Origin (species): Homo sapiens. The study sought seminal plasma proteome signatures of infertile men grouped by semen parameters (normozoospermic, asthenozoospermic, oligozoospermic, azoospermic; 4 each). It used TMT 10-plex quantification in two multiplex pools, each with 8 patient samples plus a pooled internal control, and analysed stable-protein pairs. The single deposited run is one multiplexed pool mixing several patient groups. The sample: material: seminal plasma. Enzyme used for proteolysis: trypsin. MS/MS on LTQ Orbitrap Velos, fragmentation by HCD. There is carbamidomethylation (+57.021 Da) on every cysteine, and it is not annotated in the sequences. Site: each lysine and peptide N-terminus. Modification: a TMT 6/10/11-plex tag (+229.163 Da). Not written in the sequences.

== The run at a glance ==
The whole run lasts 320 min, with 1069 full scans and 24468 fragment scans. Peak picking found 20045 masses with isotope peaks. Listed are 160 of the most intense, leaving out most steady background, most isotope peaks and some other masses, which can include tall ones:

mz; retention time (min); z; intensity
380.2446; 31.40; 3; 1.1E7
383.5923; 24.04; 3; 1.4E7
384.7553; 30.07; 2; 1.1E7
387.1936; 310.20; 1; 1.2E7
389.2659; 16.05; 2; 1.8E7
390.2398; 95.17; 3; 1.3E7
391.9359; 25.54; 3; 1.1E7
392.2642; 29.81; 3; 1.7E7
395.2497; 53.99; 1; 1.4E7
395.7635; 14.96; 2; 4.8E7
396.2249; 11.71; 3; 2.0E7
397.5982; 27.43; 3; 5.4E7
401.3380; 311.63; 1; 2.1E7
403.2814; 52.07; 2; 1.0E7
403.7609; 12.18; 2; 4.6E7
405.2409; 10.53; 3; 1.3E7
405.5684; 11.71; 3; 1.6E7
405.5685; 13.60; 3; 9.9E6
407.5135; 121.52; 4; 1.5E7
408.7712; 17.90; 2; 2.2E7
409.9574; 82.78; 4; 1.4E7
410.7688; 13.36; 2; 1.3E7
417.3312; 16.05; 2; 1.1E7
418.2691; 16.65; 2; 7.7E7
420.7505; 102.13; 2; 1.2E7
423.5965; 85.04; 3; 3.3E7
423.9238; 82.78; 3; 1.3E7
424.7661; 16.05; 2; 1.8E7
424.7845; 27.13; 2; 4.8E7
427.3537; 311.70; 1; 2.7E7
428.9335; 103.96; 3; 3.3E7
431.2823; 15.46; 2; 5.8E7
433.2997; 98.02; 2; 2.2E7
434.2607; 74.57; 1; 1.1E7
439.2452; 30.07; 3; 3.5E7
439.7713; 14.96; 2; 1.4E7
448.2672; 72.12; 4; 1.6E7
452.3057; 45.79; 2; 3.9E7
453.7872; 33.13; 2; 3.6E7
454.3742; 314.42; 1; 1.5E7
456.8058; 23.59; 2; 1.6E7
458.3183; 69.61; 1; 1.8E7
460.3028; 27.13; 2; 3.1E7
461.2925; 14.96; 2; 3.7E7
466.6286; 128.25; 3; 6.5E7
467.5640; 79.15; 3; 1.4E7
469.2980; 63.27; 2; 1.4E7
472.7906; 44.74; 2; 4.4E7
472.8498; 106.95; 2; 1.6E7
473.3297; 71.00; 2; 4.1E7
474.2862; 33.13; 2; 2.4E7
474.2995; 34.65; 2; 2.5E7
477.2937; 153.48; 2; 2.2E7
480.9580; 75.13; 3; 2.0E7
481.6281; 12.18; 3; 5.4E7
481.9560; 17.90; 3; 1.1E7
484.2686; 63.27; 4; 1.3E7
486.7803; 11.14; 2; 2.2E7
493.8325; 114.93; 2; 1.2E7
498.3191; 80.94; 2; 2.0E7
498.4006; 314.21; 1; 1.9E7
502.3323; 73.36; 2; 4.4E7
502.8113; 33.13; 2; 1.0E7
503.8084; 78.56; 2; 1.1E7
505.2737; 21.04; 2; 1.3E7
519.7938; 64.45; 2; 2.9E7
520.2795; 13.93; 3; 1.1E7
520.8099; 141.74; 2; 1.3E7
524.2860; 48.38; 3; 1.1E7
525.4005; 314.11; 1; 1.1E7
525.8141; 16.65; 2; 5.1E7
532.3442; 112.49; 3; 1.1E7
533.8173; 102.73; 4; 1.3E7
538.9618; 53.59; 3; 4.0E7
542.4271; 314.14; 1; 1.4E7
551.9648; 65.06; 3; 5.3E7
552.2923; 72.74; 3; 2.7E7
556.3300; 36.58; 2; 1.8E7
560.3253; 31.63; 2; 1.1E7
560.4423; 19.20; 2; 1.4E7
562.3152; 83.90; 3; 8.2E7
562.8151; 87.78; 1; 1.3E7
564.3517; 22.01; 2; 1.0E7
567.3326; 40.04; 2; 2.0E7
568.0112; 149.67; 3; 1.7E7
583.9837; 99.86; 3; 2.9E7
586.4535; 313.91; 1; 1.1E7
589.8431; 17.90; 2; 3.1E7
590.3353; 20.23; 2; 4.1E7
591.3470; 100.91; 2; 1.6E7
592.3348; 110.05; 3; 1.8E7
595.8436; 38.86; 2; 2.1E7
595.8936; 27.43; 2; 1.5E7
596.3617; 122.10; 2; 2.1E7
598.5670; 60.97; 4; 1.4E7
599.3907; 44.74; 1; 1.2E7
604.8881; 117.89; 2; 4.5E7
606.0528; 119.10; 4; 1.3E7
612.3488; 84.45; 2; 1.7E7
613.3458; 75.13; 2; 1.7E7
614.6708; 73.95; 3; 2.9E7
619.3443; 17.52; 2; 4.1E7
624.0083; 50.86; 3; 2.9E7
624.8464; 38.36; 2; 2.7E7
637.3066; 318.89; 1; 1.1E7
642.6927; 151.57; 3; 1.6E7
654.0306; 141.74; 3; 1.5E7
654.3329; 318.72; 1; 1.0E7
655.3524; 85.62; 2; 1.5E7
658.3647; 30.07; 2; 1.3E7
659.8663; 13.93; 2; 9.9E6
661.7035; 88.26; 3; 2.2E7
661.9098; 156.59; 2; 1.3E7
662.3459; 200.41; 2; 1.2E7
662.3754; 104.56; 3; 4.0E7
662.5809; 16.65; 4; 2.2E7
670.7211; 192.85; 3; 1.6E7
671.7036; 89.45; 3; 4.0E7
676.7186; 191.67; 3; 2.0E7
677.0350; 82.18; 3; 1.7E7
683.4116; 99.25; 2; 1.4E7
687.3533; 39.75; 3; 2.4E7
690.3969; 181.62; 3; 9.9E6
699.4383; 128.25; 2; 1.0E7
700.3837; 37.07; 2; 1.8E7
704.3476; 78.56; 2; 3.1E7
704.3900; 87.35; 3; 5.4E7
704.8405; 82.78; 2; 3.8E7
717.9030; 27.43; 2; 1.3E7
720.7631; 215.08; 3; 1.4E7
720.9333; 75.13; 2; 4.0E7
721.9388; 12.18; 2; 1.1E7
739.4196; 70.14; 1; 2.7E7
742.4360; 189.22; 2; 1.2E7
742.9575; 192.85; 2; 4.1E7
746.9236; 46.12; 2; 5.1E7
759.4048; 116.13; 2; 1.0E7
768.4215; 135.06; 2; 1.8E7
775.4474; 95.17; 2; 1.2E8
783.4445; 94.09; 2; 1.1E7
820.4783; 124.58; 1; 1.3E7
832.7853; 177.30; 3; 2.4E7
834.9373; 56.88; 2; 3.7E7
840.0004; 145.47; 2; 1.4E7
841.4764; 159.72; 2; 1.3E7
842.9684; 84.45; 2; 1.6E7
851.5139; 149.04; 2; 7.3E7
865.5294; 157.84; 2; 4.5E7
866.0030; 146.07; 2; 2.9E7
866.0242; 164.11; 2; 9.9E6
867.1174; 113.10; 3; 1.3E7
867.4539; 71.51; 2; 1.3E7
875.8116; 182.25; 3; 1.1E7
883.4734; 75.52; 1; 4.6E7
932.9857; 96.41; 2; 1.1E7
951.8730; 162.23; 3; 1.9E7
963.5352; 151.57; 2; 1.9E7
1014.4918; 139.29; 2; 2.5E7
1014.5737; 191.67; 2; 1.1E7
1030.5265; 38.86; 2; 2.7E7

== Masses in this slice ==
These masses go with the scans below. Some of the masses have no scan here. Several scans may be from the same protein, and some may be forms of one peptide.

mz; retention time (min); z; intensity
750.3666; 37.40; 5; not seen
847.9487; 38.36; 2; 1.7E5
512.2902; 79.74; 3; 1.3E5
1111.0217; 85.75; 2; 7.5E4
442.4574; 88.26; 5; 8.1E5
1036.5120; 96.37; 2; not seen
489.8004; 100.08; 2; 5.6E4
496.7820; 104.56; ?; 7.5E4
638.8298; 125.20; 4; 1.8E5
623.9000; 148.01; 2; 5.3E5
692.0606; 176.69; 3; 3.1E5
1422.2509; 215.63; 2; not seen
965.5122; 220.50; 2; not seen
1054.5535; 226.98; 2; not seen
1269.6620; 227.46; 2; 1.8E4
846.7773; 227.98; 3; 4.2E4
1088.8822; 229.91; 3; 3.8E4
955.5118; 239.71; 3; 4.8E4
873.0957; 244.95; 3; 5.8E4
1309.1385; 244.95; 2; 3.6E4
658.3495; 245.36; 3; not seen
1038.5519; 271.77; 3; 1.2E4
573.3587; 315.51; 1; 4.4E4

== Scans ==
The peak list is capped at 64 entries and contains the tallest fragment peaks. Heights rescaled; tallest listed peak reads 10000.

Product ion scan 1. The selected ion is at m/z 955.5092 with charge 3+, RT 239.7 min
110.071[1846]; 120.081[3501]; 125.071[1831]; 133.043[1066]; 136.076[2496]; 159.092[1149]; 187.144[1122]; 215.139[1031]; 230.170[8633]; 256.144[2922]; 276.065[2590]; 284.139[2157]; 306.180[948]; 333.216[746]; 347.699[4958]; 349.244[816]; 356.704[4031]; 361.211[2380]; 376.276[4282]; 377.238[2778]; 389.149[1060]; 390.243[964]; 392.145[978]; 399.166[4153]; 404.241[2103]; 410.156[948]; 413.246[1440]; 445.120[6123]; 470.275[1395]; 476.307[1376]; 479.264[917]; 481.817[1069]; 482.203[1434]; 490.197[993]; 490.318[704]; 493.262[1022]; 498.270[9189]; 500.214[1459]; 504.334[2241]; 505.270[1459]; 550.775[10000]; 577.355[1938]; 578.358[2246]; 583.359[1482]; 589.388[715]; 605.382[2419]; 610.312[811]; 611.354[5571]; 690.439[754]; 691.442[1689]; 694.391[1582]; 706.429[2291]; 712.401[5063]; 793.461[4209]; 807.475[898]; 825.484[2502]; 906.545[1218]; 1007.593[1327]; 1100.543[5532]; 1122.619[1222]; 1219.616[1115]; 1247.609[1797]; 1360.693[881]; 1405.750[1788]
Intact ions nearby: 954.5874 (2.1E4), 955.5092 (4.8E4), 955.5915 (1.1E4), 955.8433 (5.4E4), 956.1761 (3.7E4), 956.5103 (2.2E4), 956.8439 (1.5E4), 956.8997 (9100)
Possible sequences:
* MHITLCDFIVPWDTLSTTQK (prob. 0.99)
From: Metalloproteinase inhibitor 2 (TIMP2, P16035)
Explained peaks:
ion	m/z
imm(H)	110.07
imm(F)	120.08
imm(C(cam))	133.04
imm(W)	159.09
internal IT-CO	187.14
internal IT	215.14
intact tag	230.17
internal PW-CO	256.14
internal CD	276.07
internal PW	284.14
b3^2	306.18
a1	333.22
b4-H2O^2	347.70
b4^2	356.70
b1	361.21
y1	376.28
internal LCD	389.15
internal PWD	399.17
b5-H2O^2	404.24
b5^2	413.25
a2	470.28
internal TLCD	490.20
b6^2	493.26
b2	498.27
internal PWDT	500.21
y2	504.33
b7^2	550.78
a3	583.36
y3	605.38
b3	611.35
b4-H2O	694.39
y4	706.43
b4	712.40
y5	793.46
b5-H2O	807.48
b5	825.48
y6	906.55
y7	1007.59
b7	1100.54
y8	1122.62
a8	1219.62
b8	1247.61
b9	1360.69
y10	1405.75

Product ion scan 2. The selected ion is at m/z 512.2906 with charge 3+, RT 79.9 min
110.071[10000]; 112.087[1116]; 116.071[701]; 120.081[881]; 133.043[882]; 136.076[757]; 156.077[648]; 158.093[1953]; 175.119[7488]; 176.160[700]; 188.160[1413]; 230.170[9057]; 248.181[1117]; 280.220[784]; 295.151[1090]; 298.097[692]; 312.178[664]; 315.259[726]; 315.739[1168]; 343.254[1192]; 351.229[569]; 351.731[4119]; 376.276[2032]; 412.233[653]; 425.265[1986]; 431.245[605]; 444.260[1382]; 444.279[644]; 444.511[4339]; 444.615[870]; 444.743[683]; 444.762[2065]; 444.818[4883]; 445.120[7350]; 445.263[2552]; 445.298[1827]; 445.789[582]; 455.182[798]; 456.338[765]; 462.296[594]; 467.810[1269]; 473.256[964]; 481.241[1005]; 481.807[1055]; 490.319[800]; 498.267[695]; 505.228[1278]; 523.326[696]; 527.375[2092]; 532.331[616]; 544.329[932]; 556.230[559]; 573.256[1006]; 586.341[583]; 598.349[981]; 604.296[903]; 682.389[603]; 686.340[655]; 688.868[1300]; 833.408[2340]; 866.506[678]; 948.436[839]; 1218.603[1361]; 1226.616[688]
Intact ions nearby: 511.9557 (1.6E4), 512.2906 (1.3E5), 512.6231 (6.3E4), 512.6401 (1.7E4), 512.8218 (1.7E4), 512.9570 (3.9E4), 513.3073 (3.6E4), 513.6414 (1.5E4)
Possible sequences:
* KDFLTCHR (prob. 0.99)
From: CD177 antigen (CD177, Q8N6Q3)
Explained peaks:
ion	m/z
imm(H)	110.07
imm(R-NH3)	112.09
imm(F)	120.08
imm(C(cam))	133.04
y1-NH3	158.09
y1	175.12
intact tag	230.17
y2-NH3	295.15
y2	312.18
b2^2	351.73
b3^2	425.27
y3-NH3	455.18
b4^2	481.81
b5-H2O^2	523.33
b5^2	532.33
y4-NH3	556.23
y4	573.26
y5	686.34
y6	833.41
y7	948.44

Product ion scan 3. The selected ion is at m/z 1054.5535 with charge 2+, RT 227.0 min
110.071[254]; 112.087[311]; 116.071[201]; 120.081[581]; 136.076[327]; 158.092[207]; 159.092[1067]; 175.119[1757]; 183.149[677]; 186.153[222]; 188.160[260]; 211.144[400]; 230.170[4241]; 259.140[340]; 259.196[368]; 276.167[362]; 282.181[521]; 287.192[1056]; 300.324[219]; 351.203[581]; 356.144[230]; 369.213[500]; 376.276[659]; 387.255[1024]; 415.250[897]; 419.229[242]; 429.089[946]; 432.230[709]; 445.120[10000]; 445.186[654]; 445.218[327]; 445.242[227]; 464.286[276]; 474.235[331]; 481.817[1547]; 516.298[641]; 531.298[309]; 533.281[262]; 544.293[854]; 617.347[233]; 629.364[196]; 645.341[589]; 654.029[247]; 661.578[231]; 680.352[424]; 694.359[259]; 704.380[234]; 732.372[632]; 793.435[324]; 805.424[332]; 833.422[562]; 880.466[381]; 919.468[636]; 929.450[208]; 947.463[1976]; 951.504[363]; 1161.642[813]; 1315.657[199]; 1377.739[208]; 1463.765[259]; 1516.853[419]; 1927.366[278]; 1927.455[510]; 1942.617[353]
Possible sequences:
* GQETSTNPIASIFAWTR (prob. 0.99)
From: Isocitrate dehydrogenase [NADP] cytoplasmic (IDH1, O75874)
Explained peaks:
ion	m/z
imm(R-NH3)	112.09
imm(F)	120.08
y1-NH3	158.09
imm(W)	159.09
y1	175.12
intact tag	230.17
y2-NH3	259.14
a1	259.20
y2	276.17
internal PIA	282.18
b1	287.19
internal PIAS	369.21
a2	387.26
b2	415.25
internal ASIF	419.23
y3-NH3	445.22
a3	516.30
y4	533.28
b3	544.29
a4	617.35
internal PIASIF	629.36
b4	645.34
y5	680.35
a5	704.38
b5	732.37
y6	793.44
a6	805.42
b6	833.42
y7	880.47
a7	919.47
b7-H2O	929.45
b7	947.46
y8	951.50
y10	1161.64
y13	1463.77

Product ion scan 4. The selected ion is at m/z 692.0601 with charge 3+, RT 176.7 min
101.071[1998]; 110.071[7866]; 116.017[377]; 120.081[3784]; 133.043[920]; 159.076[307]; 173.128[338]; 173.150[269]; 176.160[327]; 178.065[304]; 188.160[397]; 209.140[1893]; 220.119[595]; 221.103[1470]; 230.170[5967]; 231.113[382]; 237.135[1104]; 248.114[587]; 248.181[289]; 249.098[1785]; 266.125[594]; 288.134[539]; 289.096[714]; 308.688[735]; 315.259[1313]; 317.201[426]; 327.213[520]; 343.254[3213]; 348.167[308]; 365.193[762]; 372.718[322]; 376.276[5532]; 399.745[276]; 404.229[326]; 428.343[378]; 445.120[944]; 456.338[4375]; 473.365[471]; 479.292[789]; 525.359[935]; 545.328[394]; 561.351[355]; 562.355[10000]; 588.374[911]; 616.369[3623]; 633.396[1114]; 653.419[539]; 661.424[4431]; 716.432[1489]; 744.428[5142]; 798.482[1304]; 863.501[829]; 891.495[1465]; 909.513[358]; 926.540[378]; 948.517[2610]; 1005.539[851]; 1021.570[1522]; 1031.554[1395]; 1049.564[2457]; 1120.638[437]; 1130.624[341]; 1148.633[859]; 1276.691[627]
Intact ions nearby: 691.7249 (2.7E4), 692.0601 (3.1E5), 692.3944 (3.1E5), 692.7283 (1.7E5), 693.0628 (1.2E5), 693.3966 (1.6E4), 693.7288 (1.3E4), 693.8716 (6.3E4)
Possible sequences:
* LLCQFGTVQHVWK (prob. 0.99)
From: CD177 antigen (CD177, Q8N6Q3)
Explained peaks:
ion	m/z
imm(Q)	101.07
imm(H)	110.07
imm(F)	120.08
imm(C(cam))	133.04
internal GT	159.08
internal HV-CO	209.14
intact tag	230.17
internal HV	237.14
internal QH	266.13
internal CQ	289.10
a1	315.26
b1	343.25
internal VQH	365.19
y1	376.28
y4^2	399.75
a2	428.34
b2	456.34
y2-NH3	545.33
y2	562.36
a3	588.37
b3	616.37
y3	661.42
a4	716.43
b4	744.43
y4	798.48
a5	863.50
b5	891.50
y5-NH3	909.51
y5	926.54
b6	948.52
a7	1021.57
b7-H2O	1031.55
b7	1049.56
a8	1120.64
b8-H2O	1130.62
b8	1148.63
b9	1276.69

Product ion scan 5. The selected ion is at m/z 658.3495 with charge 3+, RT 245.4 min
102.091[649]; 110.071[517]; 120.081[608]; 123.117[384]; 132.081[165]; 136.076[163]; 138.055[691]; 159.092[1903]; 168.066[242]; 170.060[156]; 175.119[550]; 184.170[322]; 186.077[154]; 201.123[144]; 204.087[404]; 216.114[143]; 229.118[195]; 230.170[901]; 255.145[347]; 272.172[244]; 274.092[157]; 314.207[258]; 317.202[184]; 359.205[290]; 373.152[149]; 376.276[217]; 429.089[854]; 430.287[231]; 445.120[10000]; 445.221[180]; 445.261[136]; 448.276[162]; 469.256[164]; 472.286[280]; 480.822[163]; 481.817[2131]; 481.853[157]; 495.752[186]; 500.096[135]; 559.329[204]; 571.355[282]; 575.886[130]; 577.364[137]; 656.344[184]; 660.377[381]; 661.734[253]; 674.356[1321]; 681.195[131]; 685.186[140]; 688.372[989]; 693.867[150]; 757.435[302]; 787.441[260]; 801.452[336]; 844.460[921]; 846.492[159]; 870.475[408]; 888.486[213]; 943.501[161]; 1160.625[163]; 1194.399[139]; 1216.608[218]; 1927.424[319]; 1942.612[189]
Possible sequences:
* SLEDLGWADWVLSPR (prob. 0.99)
From: Growth/differentiation factor 15 (GDF15, Q99988)
Explained peaks:
ion	m/z
imm(W)	159.09
y1	175.12
intact tag	230.17
y2-NH3	255.15
y2	272.17
b1	317.20
y3	359.21
internal WAD	373.15
b2	430.29
y4	472.29
b3	559.33
y5	571.36
b4-H2O	656.34
b4	674.36
y6	757.44
b5	787.44
b6	844.46
y8	943.50
b9	1216.61

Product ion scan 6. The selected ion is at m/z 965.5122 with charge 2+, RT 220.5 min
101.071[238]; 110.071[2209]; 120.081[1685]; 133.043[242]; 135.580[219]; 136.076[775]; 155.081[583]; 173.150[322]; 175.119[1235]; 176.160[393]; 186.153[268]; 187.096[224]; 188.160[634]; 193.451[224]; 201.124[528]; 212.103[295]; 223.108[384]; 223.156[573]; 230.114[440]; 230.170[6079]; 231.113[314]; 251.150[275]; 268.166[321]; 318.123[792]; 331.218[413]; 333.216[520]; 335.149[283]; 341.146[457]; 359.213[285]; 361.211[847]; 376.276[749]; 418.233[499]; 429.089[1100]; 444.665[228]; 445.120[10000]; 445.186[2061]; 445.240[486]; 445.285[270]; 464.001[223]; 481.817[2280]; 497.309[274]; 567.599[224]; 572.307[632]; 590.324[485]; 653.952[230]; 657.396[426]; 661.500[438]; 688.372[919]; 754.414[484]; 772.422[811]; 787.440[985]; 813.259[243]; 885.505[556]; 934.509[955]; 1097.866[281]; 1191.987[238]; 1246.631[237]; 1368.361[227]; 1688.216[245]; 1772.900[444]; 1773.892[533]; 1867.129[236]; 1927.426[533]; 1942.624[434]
Possible sequences:
* MGPGLSLISYTFVCR (prob. 0.99)
From: CD177 antigen (CD177, Q8N6Q3)
Explained peaks:
ion	m/z
imm(F)	120.08
imm(C(cam))	133.04
imm(Y)	136.08
y1	175.12
intact tag	230.17
y2-NH3	318.12
a1	333.22
y2	335.15
b1	361.21
b2	418.23
b4	572.31
b6-H2O	754.41
b6	772.42
b7	885.51

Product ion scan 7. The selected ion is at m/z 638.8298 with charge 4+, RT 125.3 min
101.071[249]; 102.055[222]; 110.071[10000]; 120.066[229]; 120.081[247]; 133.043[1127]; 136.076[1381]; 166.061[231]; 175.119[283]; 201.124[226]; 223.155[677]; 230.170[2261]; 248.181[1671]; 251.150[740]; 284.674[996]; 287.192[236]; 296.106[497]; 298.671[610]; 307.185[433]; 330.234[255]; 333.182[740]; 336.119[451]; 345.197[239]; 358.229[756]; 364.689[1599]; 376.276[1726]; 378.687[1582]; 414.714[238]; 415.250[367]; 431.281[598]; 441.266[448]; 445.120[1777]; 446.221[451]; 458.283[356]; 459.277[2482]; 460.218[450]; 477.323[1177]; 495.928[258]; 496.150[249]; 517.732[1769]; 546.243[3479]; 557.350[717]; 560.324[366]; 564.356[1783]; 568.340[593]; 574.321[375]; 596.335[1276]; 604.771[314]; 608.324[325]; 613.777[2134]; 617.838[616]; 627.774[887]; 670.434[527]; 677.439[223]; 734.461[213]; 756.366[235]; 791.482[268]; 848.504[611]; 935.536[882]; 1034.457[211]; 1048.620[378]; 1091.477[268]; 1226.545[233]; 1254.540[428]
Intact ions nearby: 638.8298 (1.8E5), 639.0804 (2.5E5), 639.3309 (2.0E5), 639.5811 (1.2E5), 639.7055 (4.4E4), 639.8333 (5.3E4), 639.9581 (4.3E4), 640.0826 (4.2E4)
Possible sequences:
* GATHCYDGYIHLSGGGLSTK (prob. 0.99)
From: CD177 antigen (CD177, Q8N6Q3)
Explained peaks:
ion	m/z
imm(H)	110.07
imm(C(cam))	133.04
imm(Y)	136.08
internal LS	201.12
internal IH-CO	223.16
intact tag	230.17
internal IH	251.15
b1	287.19
b4^2	298.67
a2	330.23
internal YDG	336.12
b2	358.23
y1	376.28
b5^2	378.69
a3	431.28
b3-H2O	441.27
b3	459.28
b6^2	460.22
y2	477.32
internal CYDG	496.15
b7^2	517.73
b8^2	546.24
y3	564.36
a4	568.34
b4	596.34
b9^2	627.77
y4	677.44
y5	734.46
b5	756.37
y6	791.48
y7	848.50
y8	935.54
b7	1034.46
y9	1048.62
b8	1091.48
a9	1226.55
b9	1254.54

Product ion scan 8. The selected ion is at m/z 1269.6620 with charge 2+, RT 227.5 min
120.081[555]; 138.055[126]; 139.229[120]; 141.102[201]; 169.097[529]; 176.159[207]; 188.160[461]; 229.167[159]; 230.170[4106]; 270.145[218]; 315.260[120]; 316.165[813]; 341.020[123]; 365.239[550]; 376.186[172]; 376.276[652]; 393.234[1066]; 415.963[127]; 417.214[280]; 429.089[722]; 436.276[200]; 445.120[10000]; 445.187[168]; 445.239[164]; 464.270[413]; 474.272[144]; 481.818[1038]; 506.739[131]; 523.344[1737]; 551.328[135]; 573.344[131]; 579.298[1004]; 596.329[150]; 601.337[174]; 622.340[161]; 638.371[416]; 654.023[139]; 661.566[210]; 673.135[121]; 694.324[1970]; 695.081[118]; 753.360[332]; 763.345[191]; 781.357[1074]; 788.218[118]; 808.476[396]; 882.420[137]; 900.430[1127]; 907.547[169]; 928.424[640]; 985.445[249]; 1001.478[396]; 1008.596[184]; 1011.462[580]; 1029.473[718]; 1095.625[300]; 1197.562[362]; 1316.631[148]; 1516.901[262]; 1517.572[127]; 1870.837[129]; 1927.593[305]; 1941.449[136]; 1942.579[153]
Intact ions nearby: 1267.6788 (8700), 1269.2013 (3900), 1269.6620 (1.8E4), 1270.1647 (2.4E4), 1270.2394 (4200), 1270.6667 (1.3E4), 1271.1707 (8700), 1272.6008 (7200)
Possible sequences:
* YADDSFTPAFVSTVGIDFK (prob. 0.99)
From: Ras-related protein Rab-3D (RAB3D, O95716) (or a close relative)
Explained peaks:
ion	m/z
imm(F)	120.08
intact tag	230.17
internal TPA	270.15
internal PAF	316.17
a1	365.24
internal IDF	376.19
y1	376.28
b1	393.23
internal FTPA	417.21
a2	436.28
b2	464.27
y2	523.34
b3	579.30
y3	638.37
b4	694.32
a5	753.36
b5-H2O	763.35
b5	781.36
y5	808.48
a6	900.43
y6	907.55
b6	928.42
a7	1001.48
y7	1008.60
b7-H2O	1011.46
b7	1029.47
y8	1095.63
b9	1197.56

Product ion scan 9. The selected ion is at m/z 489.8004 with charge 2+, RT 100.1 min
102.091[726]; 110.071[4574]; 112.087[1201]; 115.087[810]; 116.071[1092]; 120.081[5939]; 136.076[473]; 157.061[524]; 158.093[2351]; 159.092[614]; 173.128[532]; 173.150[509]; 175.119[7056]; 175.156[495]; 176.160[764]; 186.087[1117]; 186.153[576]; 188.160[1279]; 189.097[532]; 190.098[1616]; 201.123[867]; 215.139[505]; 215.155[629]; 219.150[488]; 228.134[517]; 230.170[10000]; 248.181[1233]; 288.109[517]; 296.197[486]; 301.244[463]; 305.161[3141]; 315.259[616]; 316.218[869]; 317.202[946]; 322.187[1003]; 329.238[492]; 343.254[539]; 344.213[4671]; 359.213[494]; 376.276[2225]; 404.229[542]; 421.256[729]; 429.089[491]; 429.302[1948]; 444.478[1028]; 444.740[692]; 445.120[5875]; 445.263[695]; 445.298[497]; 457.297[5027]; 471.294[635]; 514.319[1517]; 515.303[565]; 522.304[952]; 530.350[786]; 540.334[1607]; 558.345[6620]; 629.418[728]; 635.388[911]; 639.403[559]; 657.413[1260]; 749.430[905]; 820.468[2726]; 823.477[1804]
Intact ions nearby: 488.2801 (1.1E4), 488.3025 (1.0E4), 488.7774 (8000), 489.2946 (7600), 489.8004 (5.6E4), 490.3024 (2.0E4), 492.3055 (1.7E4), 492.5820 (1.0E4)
Possible sequences:
* LGGTVFR (prob. 0.95)
From: Isocitrate dehydrogenase [NADP] cytoplasmic (IDH1, O75874) (or a close relative)
Explained peaks:
ion	m/z
imm(R-NH3)	112.09
imm(F)	120.08
y1-NH3	158.09
y1	175.12
intact tag	230.17
y2-NH3	305.16
a1	315.26
y2	322.19
b1	343.25
y3-NH3	404.23
y3	421.26
a3	429.30
b3	457.30
y4	522.30
a4	530.35
b4-H2O	540.33
b4	558.35
a5	629.42
b5-H2O	639.40
b5	657.41

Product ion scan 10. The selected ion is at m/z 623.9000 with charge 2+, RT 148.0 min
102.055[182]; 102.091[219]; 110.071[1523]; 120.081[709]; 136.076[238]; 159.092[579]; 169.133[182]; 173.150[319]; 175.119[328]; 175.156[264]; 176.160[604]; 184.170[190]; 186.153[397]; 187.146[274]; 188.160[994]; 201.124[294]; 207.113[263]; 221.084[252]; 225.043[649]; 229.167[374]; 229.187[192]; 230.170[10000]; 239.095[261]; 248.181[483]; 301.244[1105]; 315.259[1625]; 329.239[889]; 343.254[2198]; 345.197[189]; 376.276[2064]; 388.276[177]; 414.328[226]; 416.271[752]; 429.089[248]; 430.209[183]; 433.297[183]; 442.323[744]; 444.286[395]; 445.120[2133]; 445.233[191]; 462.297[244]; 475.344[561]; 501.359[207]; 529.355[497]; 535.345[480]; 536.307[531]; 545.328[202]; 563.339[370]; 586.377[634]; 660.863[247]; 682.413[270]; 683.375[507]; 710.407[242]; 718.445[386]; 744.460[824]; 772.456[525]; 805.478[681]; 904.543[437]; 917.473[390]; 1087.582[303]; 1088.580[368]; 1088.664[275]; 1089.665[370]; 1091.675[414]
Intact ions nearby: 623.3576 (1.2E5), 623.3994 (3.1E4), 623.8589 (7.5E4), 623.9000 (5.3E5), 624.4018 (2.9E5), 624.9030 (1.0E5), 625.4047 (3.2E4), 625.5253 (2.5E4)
Possible sequences:
* LVSGWVK (prob. 0.99)
From: Isocitrate dehydrogenase [NADP] cytoplasmic (IDH1, O75874)
Explained peaks:
ion	m/z
imm(W)	159.09
intact tag	230.17
a1	315.26
b1	343.25
y1	376.28
a2	414.33
internal VSGW	430.21
b2	442.32
y2	475.34
a3	501.36
b3	529.36
b4	586.38
y4	718.45
a5	744.46
b5	772.46
y5	805.48
y6	904.54

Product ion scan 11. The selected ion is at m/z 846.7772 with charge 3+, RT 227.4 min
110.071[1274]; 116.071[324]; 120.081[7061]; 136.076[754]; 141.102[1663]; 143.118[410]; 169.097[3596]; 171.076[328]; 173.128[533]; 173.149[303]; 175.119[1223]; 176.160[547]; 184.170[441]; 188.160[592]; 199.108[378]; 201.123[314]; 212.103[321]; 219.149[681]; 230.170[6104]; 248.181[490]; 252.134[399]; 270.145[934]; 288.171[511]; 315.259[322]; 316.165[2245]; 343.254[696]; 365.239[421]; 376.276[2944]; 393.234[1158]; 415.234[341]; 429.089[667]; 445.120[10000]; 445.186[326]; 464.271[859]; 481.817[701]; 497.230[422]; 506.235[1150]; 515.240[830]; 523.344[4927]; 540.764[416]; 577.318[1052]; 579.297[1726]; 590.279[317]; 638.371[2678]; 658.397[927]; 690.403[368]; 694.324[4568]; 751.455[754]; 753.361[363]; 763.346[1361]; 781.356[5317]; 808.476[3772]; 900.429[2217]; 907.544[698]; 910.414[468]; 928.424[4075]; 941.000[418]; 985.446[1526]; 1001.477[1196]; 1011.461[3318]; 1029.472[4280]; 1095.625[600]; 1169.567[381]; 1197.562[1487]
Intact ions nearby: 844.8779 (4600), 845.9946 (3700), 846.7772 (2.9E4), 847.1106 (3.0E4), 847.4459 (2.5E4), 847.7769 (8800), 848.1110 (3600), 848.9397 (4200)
The same neutral mass as scan 8, in a different charge state and at about the same time. Recurring here: that scan's b7, b9, y1, y2, y3, y5, y6 and y8.
Possible sequences:
* YADDSFTPAFVSTVGIDFK (prob. 0.99)
From: Ras-related protein Rab-3D (RAB3D, O95716) (or a close relative)
Explained peaks:
ion	m/z
imm(F)	120.08
imm(Y)	136.08
internal PA-CO	141.10
internal PA	169.10
internal TV-CO	173.13
internal TP	199.11
internal TV	201.12
intact tag	230.17
internal TPA-H2O	252.13
internal TPA	270.15
internal PAF	316.17
a1	365.24
y1	376.28
b1	393.23
internal PAFV	415.23
b2	464.27
y2	523.34
b3	579.30
y3	638.37
b4	694.32
y4	751.46
a5	753.36
b5-H2O	763.35
b5	781.36
y5	808.48
a6	900.43
y6	907.54
b6-H2O	910.41
b6	928.42
a7	1001.48
b7-H2O	1011.46
b7	1029.47
y8	1095.63
a9	1169.57
b9	1197.56

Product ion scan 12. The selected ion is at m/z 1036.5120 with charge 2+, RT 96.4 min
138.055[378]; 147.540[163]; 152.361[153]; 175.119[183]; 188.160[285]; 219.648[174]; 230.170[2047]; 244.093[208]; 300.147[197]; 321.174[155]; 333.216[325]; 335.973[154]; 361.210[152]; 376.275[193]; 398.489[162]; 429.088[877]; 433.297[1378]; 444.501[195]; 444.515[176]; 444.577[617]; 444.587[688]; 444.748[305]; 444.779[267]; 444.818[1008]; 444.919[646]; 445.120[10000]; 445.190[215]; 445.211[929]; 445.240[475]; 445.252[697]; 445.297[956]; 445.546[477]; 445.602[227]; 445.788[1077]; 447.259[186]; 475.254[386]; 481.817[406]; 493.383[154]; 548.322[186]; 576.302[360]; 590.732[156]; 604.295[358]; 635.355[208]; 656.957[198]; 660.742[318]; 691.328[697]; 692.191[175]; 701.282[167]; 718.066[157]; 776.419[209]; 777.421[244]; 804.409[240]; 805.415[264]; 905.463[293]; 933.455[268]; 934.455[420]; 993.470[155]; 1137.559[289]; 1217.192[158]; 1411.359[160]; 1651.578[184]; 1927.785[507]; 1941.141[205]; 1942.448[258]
Possible sequences:
* MNESLEPSSSSGSN[Deamidated]GK selected as M+2 (prob. 0.75)
From: Ras-related protein Rab-3D (RAB3D, O95716), if the peptide is right
Explained peaks:
ion	m/z
intact tag	230.17
a1	333.22
b1	361.21
y1	376.28
y2	433.30
a2	447.26
b2	475.25
y3	548.32
a3	576.30
b3	604.30
y4	635.36
b4	691.33
a5	776.42
a5 iso1	777.42
b5	804.41
b5 iso1	805.42
a6	905.46
b6	933.46
b6 iso1	934.46
y10	1137.56

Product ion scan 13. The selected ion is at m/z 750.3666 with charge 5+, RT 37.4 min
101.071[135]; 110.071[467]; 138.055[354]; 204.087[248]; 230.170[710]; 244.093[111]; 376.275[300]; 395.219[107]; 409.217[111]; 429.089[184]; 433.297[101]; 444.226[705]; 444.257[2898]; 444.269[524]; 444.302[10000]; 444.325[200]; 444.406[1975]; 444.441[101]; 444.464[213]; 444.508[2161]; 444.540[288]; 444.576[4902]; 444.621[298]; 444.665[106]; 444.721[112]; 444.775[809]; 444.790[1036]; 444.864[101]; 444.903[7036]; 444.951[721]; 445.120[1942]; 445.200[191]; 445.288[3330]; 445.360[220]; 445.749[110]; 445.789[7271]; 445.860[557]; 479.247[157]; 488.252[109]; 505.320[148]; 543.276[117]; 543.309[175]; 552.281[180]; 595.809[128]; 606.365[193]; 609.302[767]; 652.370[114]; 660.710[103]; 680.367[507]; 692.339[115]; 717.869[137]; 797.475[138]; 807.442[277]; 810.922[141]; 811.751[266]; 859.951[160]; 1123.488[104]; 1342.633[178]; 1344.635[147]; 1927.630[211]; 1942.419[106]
Possible sequences:
* ITRCPMIPCYISSPDECLWMDWVTEK selected as M+2 (prob. 0.30)
From: Metalloproteinase inhibitor 2 (TIMP2, P16035), if the peptide is right
Explained peaks:
ion	m/z
intact tag	230.17
y1	376.28
b2	444.30
y2	505.32
y3	606.37

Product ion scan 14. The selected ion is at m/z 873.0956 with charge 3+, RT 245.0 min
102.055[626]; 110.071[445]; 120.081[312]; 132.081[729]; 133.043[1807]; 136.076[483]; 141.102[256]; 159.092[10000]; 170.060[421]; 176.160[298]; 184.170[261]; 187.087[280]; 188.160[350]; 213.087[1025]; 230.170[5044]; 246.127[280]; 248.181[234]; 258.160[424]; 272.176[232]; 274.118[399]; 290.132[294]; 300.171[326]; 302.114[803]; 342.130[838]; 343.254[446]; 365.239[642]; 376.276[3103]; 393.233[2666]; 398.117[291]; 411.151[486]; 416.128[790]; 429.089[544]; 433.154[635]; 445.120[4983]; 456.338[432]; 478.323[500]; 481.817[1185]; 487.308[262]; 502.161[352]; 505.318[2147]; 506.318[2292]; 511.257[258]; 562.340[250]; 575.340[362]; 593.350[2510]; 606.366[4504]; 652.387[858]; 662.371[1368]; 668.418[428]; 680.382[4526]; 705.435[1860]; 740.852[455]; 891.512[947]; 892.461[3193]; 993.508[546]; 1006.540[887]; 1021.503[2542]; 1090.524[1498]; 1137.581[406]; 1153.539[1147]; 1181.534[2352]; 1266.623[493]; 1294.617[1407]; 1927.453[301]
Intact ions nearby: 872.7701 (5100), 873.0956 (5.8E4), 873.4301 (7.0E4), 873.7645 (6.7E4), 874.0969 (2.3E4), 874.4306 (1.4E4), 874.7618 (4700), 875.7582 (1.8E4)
Possible sequences:
* YISSPDECLWMDWVTEK (prob. 0.99)
From: Metalloproteinase inhibitor 2 (TIMP2, P16035)
Explained peaks:
ion	m/z
imm(E)	102.06
imm(C(cam))	133.04
imm(Y)	136.08
imm(W)	159.09
internal PD	213.09
intact tag	230.17
internal LW-CO	272.18
internal DW-CO	274.12
internal LW	300.17
internal DW	302.11
internal PDE	342.13
a1	365.24
y1	376.28
b1	393.23
internal WMD	433.15
a2	478.32
y2-H2O	487.31
internal PDEC	502.16
y2	505.32
b2	506.32
b3-H2O	575.34
b3	593.35
y3	606.37
a4	652.39
b4-H2O	662.37
b4	680.38
y4	705.44
y5	891.51
b6	892.46
a7	993.51
y6	1006.54
b7	1021.50
y7	1137.58
a8	1153.54
b8	1181.53
a9	1266.62
b9	1294.62

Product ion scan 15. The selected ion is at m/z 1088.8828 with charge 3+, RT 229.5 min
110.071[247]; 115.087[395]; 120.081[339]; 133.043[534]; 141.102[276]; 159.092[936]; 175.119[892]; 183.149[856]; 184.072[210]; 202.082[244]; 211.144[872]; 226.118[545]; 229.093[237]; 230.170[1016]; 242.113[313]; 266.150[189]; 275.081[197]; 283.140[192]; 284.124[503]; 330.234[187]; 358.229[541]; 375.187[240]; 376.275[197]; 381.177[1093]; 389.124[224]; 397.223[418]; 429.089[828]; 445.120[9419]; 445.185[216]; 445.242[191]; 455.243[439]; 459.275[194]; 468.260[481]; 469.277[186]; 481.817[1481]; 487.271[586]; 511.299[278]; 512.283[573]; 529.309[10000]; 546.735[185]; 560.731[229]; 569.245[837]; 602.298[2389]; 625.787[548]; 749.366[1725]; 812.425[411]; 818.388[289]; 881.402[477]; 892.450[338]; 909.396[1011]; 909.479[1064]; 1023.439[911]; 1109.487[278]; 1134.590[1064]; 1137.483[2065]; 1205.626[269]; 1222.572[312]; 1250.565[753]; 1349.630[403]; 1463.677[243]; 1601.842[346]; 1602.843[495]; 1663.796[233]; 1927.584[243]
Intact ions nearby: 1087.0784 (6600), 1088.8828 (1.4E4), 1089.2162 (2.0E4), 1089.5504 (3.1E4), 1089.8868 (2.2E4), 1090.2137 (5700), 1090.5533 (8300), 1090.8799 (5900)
Possible sequences:
* QEDFCNNLVNSLPLWAPQPPADPGSLR (prob. 0.99)
From: CD177 antigen (CD177, Q8N6Q3)
Explained peaks:
ion	m/z
imm(F)	120.08
imm(C(cam))	133.04
imm(W)	159.09
y1	175.12
internal LP-CO	183.15
internal NS-H2O	184.07
internal NS	202.08
internal LP	211.14
internal PQ	226.12
internal NN	229.09
intact tag	230.17
internal PGS	242.11
internal PPA	266.15
internal CN	275.08
internal PAD	284.12
a1	330.23
b1	358.23
internal PPAD	381.18
internal CNN	389.12
internal PLW	397.22
y9^2	455.24
a2	459.28
internal PLWA	468.26
b2	487.27
y5-H2O	511.30
y5-NH3	512.28
y5	529.31
b3	602.30
b4	749.37
y8	812.43
a5	881.40
y9-NH3	892.45
b5	909.40
y9	909.48
b6	1023.44
a7	1109.49
y11	1134.59
b7	1137.48
y12	1205.63
a8	1222.57
b8	1250.57
b9	1349.63
b10	1463.68
y15	1601.84
y15 iso1	1602.84
b12	1663.80

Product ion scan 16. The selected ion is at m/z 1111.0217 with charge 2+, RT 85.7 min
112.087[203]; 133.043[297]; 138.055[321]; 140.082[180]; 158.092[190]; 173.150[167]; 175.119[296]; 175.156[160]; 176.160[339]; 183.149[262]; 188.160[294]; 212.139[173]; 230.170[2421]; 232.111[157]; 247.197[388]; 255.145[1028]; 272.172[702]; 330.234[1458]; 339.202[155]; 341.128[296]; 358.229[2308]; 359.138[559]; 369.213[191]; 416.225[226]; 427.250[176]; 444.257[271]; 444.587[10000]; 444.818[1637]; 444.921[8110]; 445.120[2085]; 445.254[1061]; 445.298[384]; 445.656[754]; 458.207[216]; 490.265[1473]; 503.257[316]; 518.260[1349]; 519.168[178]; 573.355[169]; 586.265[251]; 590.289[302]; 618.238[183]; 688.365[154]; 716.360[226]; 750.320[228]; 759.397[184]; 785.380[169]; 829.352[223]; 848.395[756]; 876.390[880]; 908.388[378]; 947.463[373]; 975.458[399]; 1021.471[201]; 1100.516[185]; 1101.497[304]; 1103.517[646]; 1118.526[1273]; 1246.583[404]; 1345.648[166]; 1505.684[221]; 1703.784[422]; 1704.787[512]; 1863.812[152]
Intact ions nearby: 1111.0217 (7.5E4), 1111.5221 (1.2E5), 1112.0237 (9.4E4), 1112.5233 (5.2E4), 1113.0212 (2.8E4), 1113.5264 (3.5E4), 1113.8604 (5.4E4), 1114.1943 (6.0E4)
Possible sequences:
* QCPTCVQPLGTCSSGSPR (prob. 0.99)
From: CD177 antigen (CD177, Q8N6Q3)
Explained peaks:
ion	m/z
imm(R-NH3)	112.09
imm(C(cam))	133.04
y1-NH3	158.09
y1	175.12
intact tag	230.17
y2-NH3	255.15
y2	272.17
a1	330.23
internal QPL	339.20
internal CPT-H2O	341.13
b1	358.23
internal CPT	359.14
internal PLGT	369.21
y4	416.23
internal PTCV	458.21
a2	490.27
y5	503.26
b2	518.26
internal CPTC	519.17
internal PTCVQ	586.27
y6	590.29
a4	688.37
b4	716.36
y7	750.32
a5	848.40
b5	876.39
y9	908.39
a6	947.46
b6	975.46
y10	1021.47
y11-H2O	1100.52
y11-NH3	1101.50
b7	1103.52
y11	1118.53
y12	1246.58
y13	1345.65
y14	1505.68
y16	1703.78
y16 iso1	1704.79
y17	1863.81

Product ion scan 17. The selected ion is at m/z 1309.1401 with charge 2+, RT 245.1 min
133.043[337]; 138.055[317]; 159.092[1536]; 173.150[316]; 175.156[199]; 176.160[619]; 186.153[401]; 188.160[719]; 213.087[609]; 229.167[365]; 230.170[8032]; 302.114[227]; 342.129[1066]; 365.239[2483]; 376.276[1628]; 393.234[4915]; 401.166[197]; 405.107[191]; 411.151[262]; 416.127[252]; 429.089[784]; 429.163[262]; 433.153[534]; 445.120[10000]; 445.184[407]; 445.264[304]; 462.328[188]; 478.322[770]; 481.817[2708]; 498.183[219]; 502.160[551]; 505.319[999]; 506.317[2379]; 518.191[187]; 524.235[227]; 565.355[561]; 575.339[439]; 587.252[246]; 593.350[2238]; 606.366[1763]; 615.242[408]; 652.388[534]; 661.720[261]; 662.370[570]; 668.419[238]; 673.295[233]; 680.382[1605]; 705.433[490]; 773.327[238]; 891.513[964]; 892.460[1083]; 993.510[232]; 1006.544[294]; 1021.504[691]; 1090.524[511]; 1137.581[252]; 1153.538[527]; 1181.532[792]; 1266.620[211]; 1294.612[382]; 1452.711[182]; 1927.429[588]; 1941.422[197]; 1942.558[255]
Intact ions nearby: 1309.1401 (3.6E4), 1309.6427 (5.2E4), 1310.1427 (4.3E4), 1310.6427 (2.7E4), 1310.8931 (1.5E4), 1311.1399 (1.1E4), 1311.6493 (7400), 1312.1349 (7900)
The same neutral mass as scan 14, at another charge and at about the same time. Recurring here: scan 14's b9, y1, y2, y3, y4, y5, y6 and y7.
Possible sequences:
* YISSPDECLWMDWVTEK (prob. 0.99)
From: Metalloproteinase inhibitor 2 (TIMP2, P16035)
Explained peaks:
ion	m/z
imm(C(cam))	133.04
imm(W)	159.09
internal PD	213.09
intact tag	230.17
internal DW	302.11
internal PDE	342.13
a1	365.24
y1	376.28
b1	393.23
internal DEC	405.11
internal SPDE	429.16
internal WMD	433.15
a2	478.32
internal PDEC	502.16
y2	505.32
b2	506.32
internal DECL	518.19
a3	565.36
b3-H2O	575.34
b3	593.35
y3	606.37
internal PDECL	615.24
a4	652.39
b4-H2O	662.37
b4	680.38
y4	705.43
y5	891.51
b6	892.46
a7	993.51
y6	1006.54
b7	1021.50
y7	1137.58
a8	1153.54
b8	1181.53
a9	1266.62
b9	1294.61

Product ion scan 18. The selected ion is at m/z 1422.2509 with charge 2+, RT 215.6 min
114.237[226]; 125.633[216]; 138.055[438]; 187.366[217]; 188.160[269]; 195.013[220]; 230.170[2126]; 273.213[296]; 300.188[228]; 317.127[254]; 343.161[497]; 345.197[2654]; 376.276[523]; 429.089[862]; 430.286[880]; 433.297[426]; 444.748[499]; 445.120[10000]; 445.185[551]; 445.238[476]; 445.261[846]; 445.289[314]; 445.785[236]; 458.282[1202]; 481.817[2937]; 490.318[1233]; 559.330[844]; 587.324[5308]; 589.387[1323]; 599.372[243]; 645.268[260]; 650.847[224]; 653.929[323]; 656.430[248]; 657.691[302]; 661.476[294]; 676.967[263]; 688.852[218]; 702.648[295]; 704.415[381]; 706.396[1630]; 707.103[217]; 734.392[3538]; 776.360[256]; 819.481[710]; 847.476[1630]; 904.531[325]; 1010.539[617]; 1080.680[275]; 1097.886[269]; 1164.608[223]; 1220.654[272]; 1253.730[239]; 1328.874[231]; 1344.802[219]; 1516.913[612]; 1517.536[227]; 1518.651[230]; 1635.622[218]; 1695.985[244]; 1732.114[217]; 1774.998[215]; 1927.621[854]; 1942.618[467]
Possible sequences:
* DIEFIYTAPSSAVCGVSLDVGGK (prob. 0.99)
From: Metalloproteinase inhibitor 2 (TIMP2, P16035)
Explained peaks:
ion	m/z
intact tag	230.17
internal VCG	317.13
internal APSS	343.16
b1	345.20
y1	376.28
a2	430.29
y2	433.30
b2	458.28
y3	490.32
a3	559.33
b3	587.32
y4	589.39
y5	704.42
a4	706.40
b4	734.39
a5	819.48
b5	847.48
y7	904.53
b6	1010.54
b8-H2O	1164.61
y10	1220.65

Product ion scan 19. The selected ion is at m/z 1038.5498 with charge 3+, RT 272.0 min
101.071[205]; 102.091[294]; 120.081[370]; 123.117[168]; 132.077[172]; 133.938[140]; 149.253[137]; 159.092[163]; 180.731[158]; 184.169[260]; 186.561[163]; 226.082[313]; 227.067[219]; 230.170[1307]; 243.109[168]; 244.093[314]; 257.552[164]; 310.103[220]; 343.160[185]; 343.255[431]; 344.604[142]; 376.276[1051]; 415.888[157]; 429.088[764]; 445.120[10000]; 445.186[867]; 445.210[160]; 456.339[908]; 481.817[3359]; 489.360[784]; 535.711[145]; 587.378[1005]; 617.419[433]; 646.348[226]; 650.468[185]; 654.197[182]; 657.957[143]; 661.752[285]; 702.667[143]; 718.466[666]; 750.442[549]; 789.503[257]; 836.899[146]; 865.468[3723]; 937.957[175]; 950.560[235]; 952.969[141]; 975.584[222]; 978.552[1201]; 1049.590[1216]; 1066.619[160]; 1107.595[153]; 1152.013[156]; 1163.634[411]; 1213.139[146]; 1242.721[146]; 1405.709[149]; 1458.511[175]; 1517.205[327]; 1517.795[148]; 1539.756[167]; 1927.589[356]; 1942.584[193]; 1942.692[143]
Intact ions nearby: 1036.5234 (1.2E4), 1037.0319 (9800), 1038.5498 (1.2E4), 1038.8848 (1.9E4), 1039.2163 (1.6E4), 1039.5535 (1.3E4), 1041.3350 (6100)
Possible sequences:
* LLMYDIANQESFAAVQDWATQIK (prob. 0.99)
From: Ras-related protein Rab-3D (RAB3D, O95716)
Explained peaks:
ion	m/z
imm(Q)	101.07
imm(F)	120.08
imm(W)	159.09
intact tag	230.17
internal VQD	343.16
b1	343.26
y1	376.28
b2	456.34
y2	489.36
b3	587.38
y3	617.42
y4	718.47
b4	750.44
y5	789.50
b5	865.47
a6	950.56
y6	975.58
b6	978.55
b7	1049.59
b8	1163.63

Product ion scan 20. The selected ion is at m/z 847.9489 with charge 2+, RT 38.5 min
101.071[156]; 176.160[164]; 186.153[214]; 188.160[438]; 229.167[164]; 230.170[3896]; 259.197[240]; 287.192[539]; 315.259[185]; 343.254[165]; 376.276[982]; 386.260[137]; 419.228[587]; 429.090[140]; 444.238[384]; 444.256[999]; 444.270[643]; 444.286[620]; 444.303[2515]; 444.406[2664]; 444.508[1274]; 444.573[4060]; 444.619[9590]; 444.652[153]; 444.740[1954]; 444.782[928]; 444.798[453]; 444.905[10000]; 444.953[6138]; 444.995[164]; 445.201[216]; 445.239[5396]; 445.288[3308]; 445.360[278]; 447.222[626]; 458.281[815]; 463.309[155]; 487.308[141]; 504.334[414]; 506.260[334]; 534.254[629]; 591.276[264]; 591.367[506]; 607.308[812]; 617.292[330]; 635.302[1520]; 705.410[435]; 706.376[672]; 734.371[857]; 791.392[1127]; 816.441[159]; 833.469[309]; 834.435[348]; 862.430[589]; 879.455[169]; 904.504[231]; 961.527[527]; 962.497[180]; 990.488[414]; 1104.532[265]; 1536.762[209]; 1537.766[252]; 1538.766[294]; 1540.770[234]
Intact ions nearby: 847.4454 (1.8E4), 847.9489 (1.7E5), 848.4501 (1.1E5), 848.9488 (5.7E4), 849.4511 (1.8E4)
Possible sequences:
* GCSTVGAQNSQK (prob. 0.99)
From: CD177 antigen (CD177, Q8N6Q3)
Explained peaks:
ion	m/z
imm(Q)	101.07
intact tag	230.17
a1	259.20
b1	287.19
y1	376.28
a2	419.23
b2	447.22
y2-NH3	487.31
y2	504.33
a3	506.26
b3	534.25
y3	591.37
a4	607.31
b4-H2O	617.29
b4	635.30
y4	705.41
a5	706.38
b5	734.37
b6	791.39
y5-NH3	816.44
y5	833.47
a7	834.44
b7	862.43
y6	904.50
y7	961.53
a8	962.50
b8	990.49
b9	1104.53

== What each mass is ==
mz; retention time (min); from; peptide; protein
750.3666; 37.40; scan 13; ITRCPMIPCYISSPDECLWMDWVTEK selected as M+2 (only a guess); TIMP2, if the peptide is right
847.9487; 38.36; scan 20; GCSTVGAQNSQK; CD177
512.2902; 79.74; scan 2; KDFLTCHR; CD177
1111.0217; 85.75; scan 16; QCPTCVQPLGTCSSGSPR; CD177
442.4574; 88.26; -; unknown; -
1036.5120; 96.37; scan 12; MNESLEPSSSSGSN[Deamidated]GK selected as M+2 (uncertain); RAB3D, if the peptide is right
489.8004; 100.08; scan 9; LGGTVFR; IDH1 (or a close relative)
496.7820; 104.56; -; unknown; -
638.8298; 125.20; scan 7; GATHCYDGYIHLSGGGLSTK; CD177
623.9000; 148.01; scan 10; LVSGWVK; IDH1
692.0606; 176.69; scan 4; LLCQFGTVQHVWK; CD177
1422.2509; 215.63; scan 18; DIEFIYTAPSSAVCGVSLDVGGK; TIMP2
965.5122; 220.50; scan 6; MGPGLSLISYTFVCR; CD177
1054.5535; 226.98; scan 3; GQETSTNPIASIFAWTR; IDH1
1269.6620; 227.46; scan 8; YADDSFTPAFVSTVGIDFK; RAB3D (or a close relative)
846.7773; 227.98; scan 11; YADDSFTPAFVSTVGIDFK; RAB3D (or a close relative)
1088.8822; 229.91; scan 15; QEDFCNNLVNSLPLWAPQPPADPGSLR; CD177
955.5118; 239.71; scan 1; MHITLCDFIVPWDTLSTTQK; TIMP2
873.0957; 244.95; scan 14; YISSPDECLWMDWVTEK; TIMP2
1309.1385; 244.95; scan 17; YISSPDECLWMDWVTEK; TIMP2
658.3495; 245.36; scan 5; SLEDLGWADWVLSPR; GDF15
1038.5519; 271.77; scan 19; LLMYDIANQESFAAVQDWATQIK; RAB3D
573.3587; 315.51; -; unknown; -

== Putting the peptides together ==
- Scans 1, 14, 17 and 18: 3 peptides of Metalloproteinase inhibitor 2 (TIMP2, P16035). These scans cover residues 85-107, 122-141 and 165-181 of its 220 residues. Scan 13 may belong here too.
- Scans 2, 4, 6, 7, 15, 16 and 20: 7 peptides of CD177 antigen (CD177, Q8N6Q3). These scans cover residues 22-34, 91-132, 206-213, 264-275, 324-341 and 347-366 of its 437 residues.
- Scans 3, 9 and 10: 3 peptides of Isocitrate dehydrogenase [NADP] cytoplasmic (IDH1, O75874). These scans cover residues 103-109, 120-126 and 322-338 of its 414 residues. 1 of the peptides could also come from a close relative.
- Scans 8, 11 and 19: 2 peptides of Ras-related protein Rab-3D (RAB3D, O95716). These scans cover residues 42-60 and 99-121 of its 219 residues. 1 of the peptides could also come from a close relative. Scan 12 may belong here too.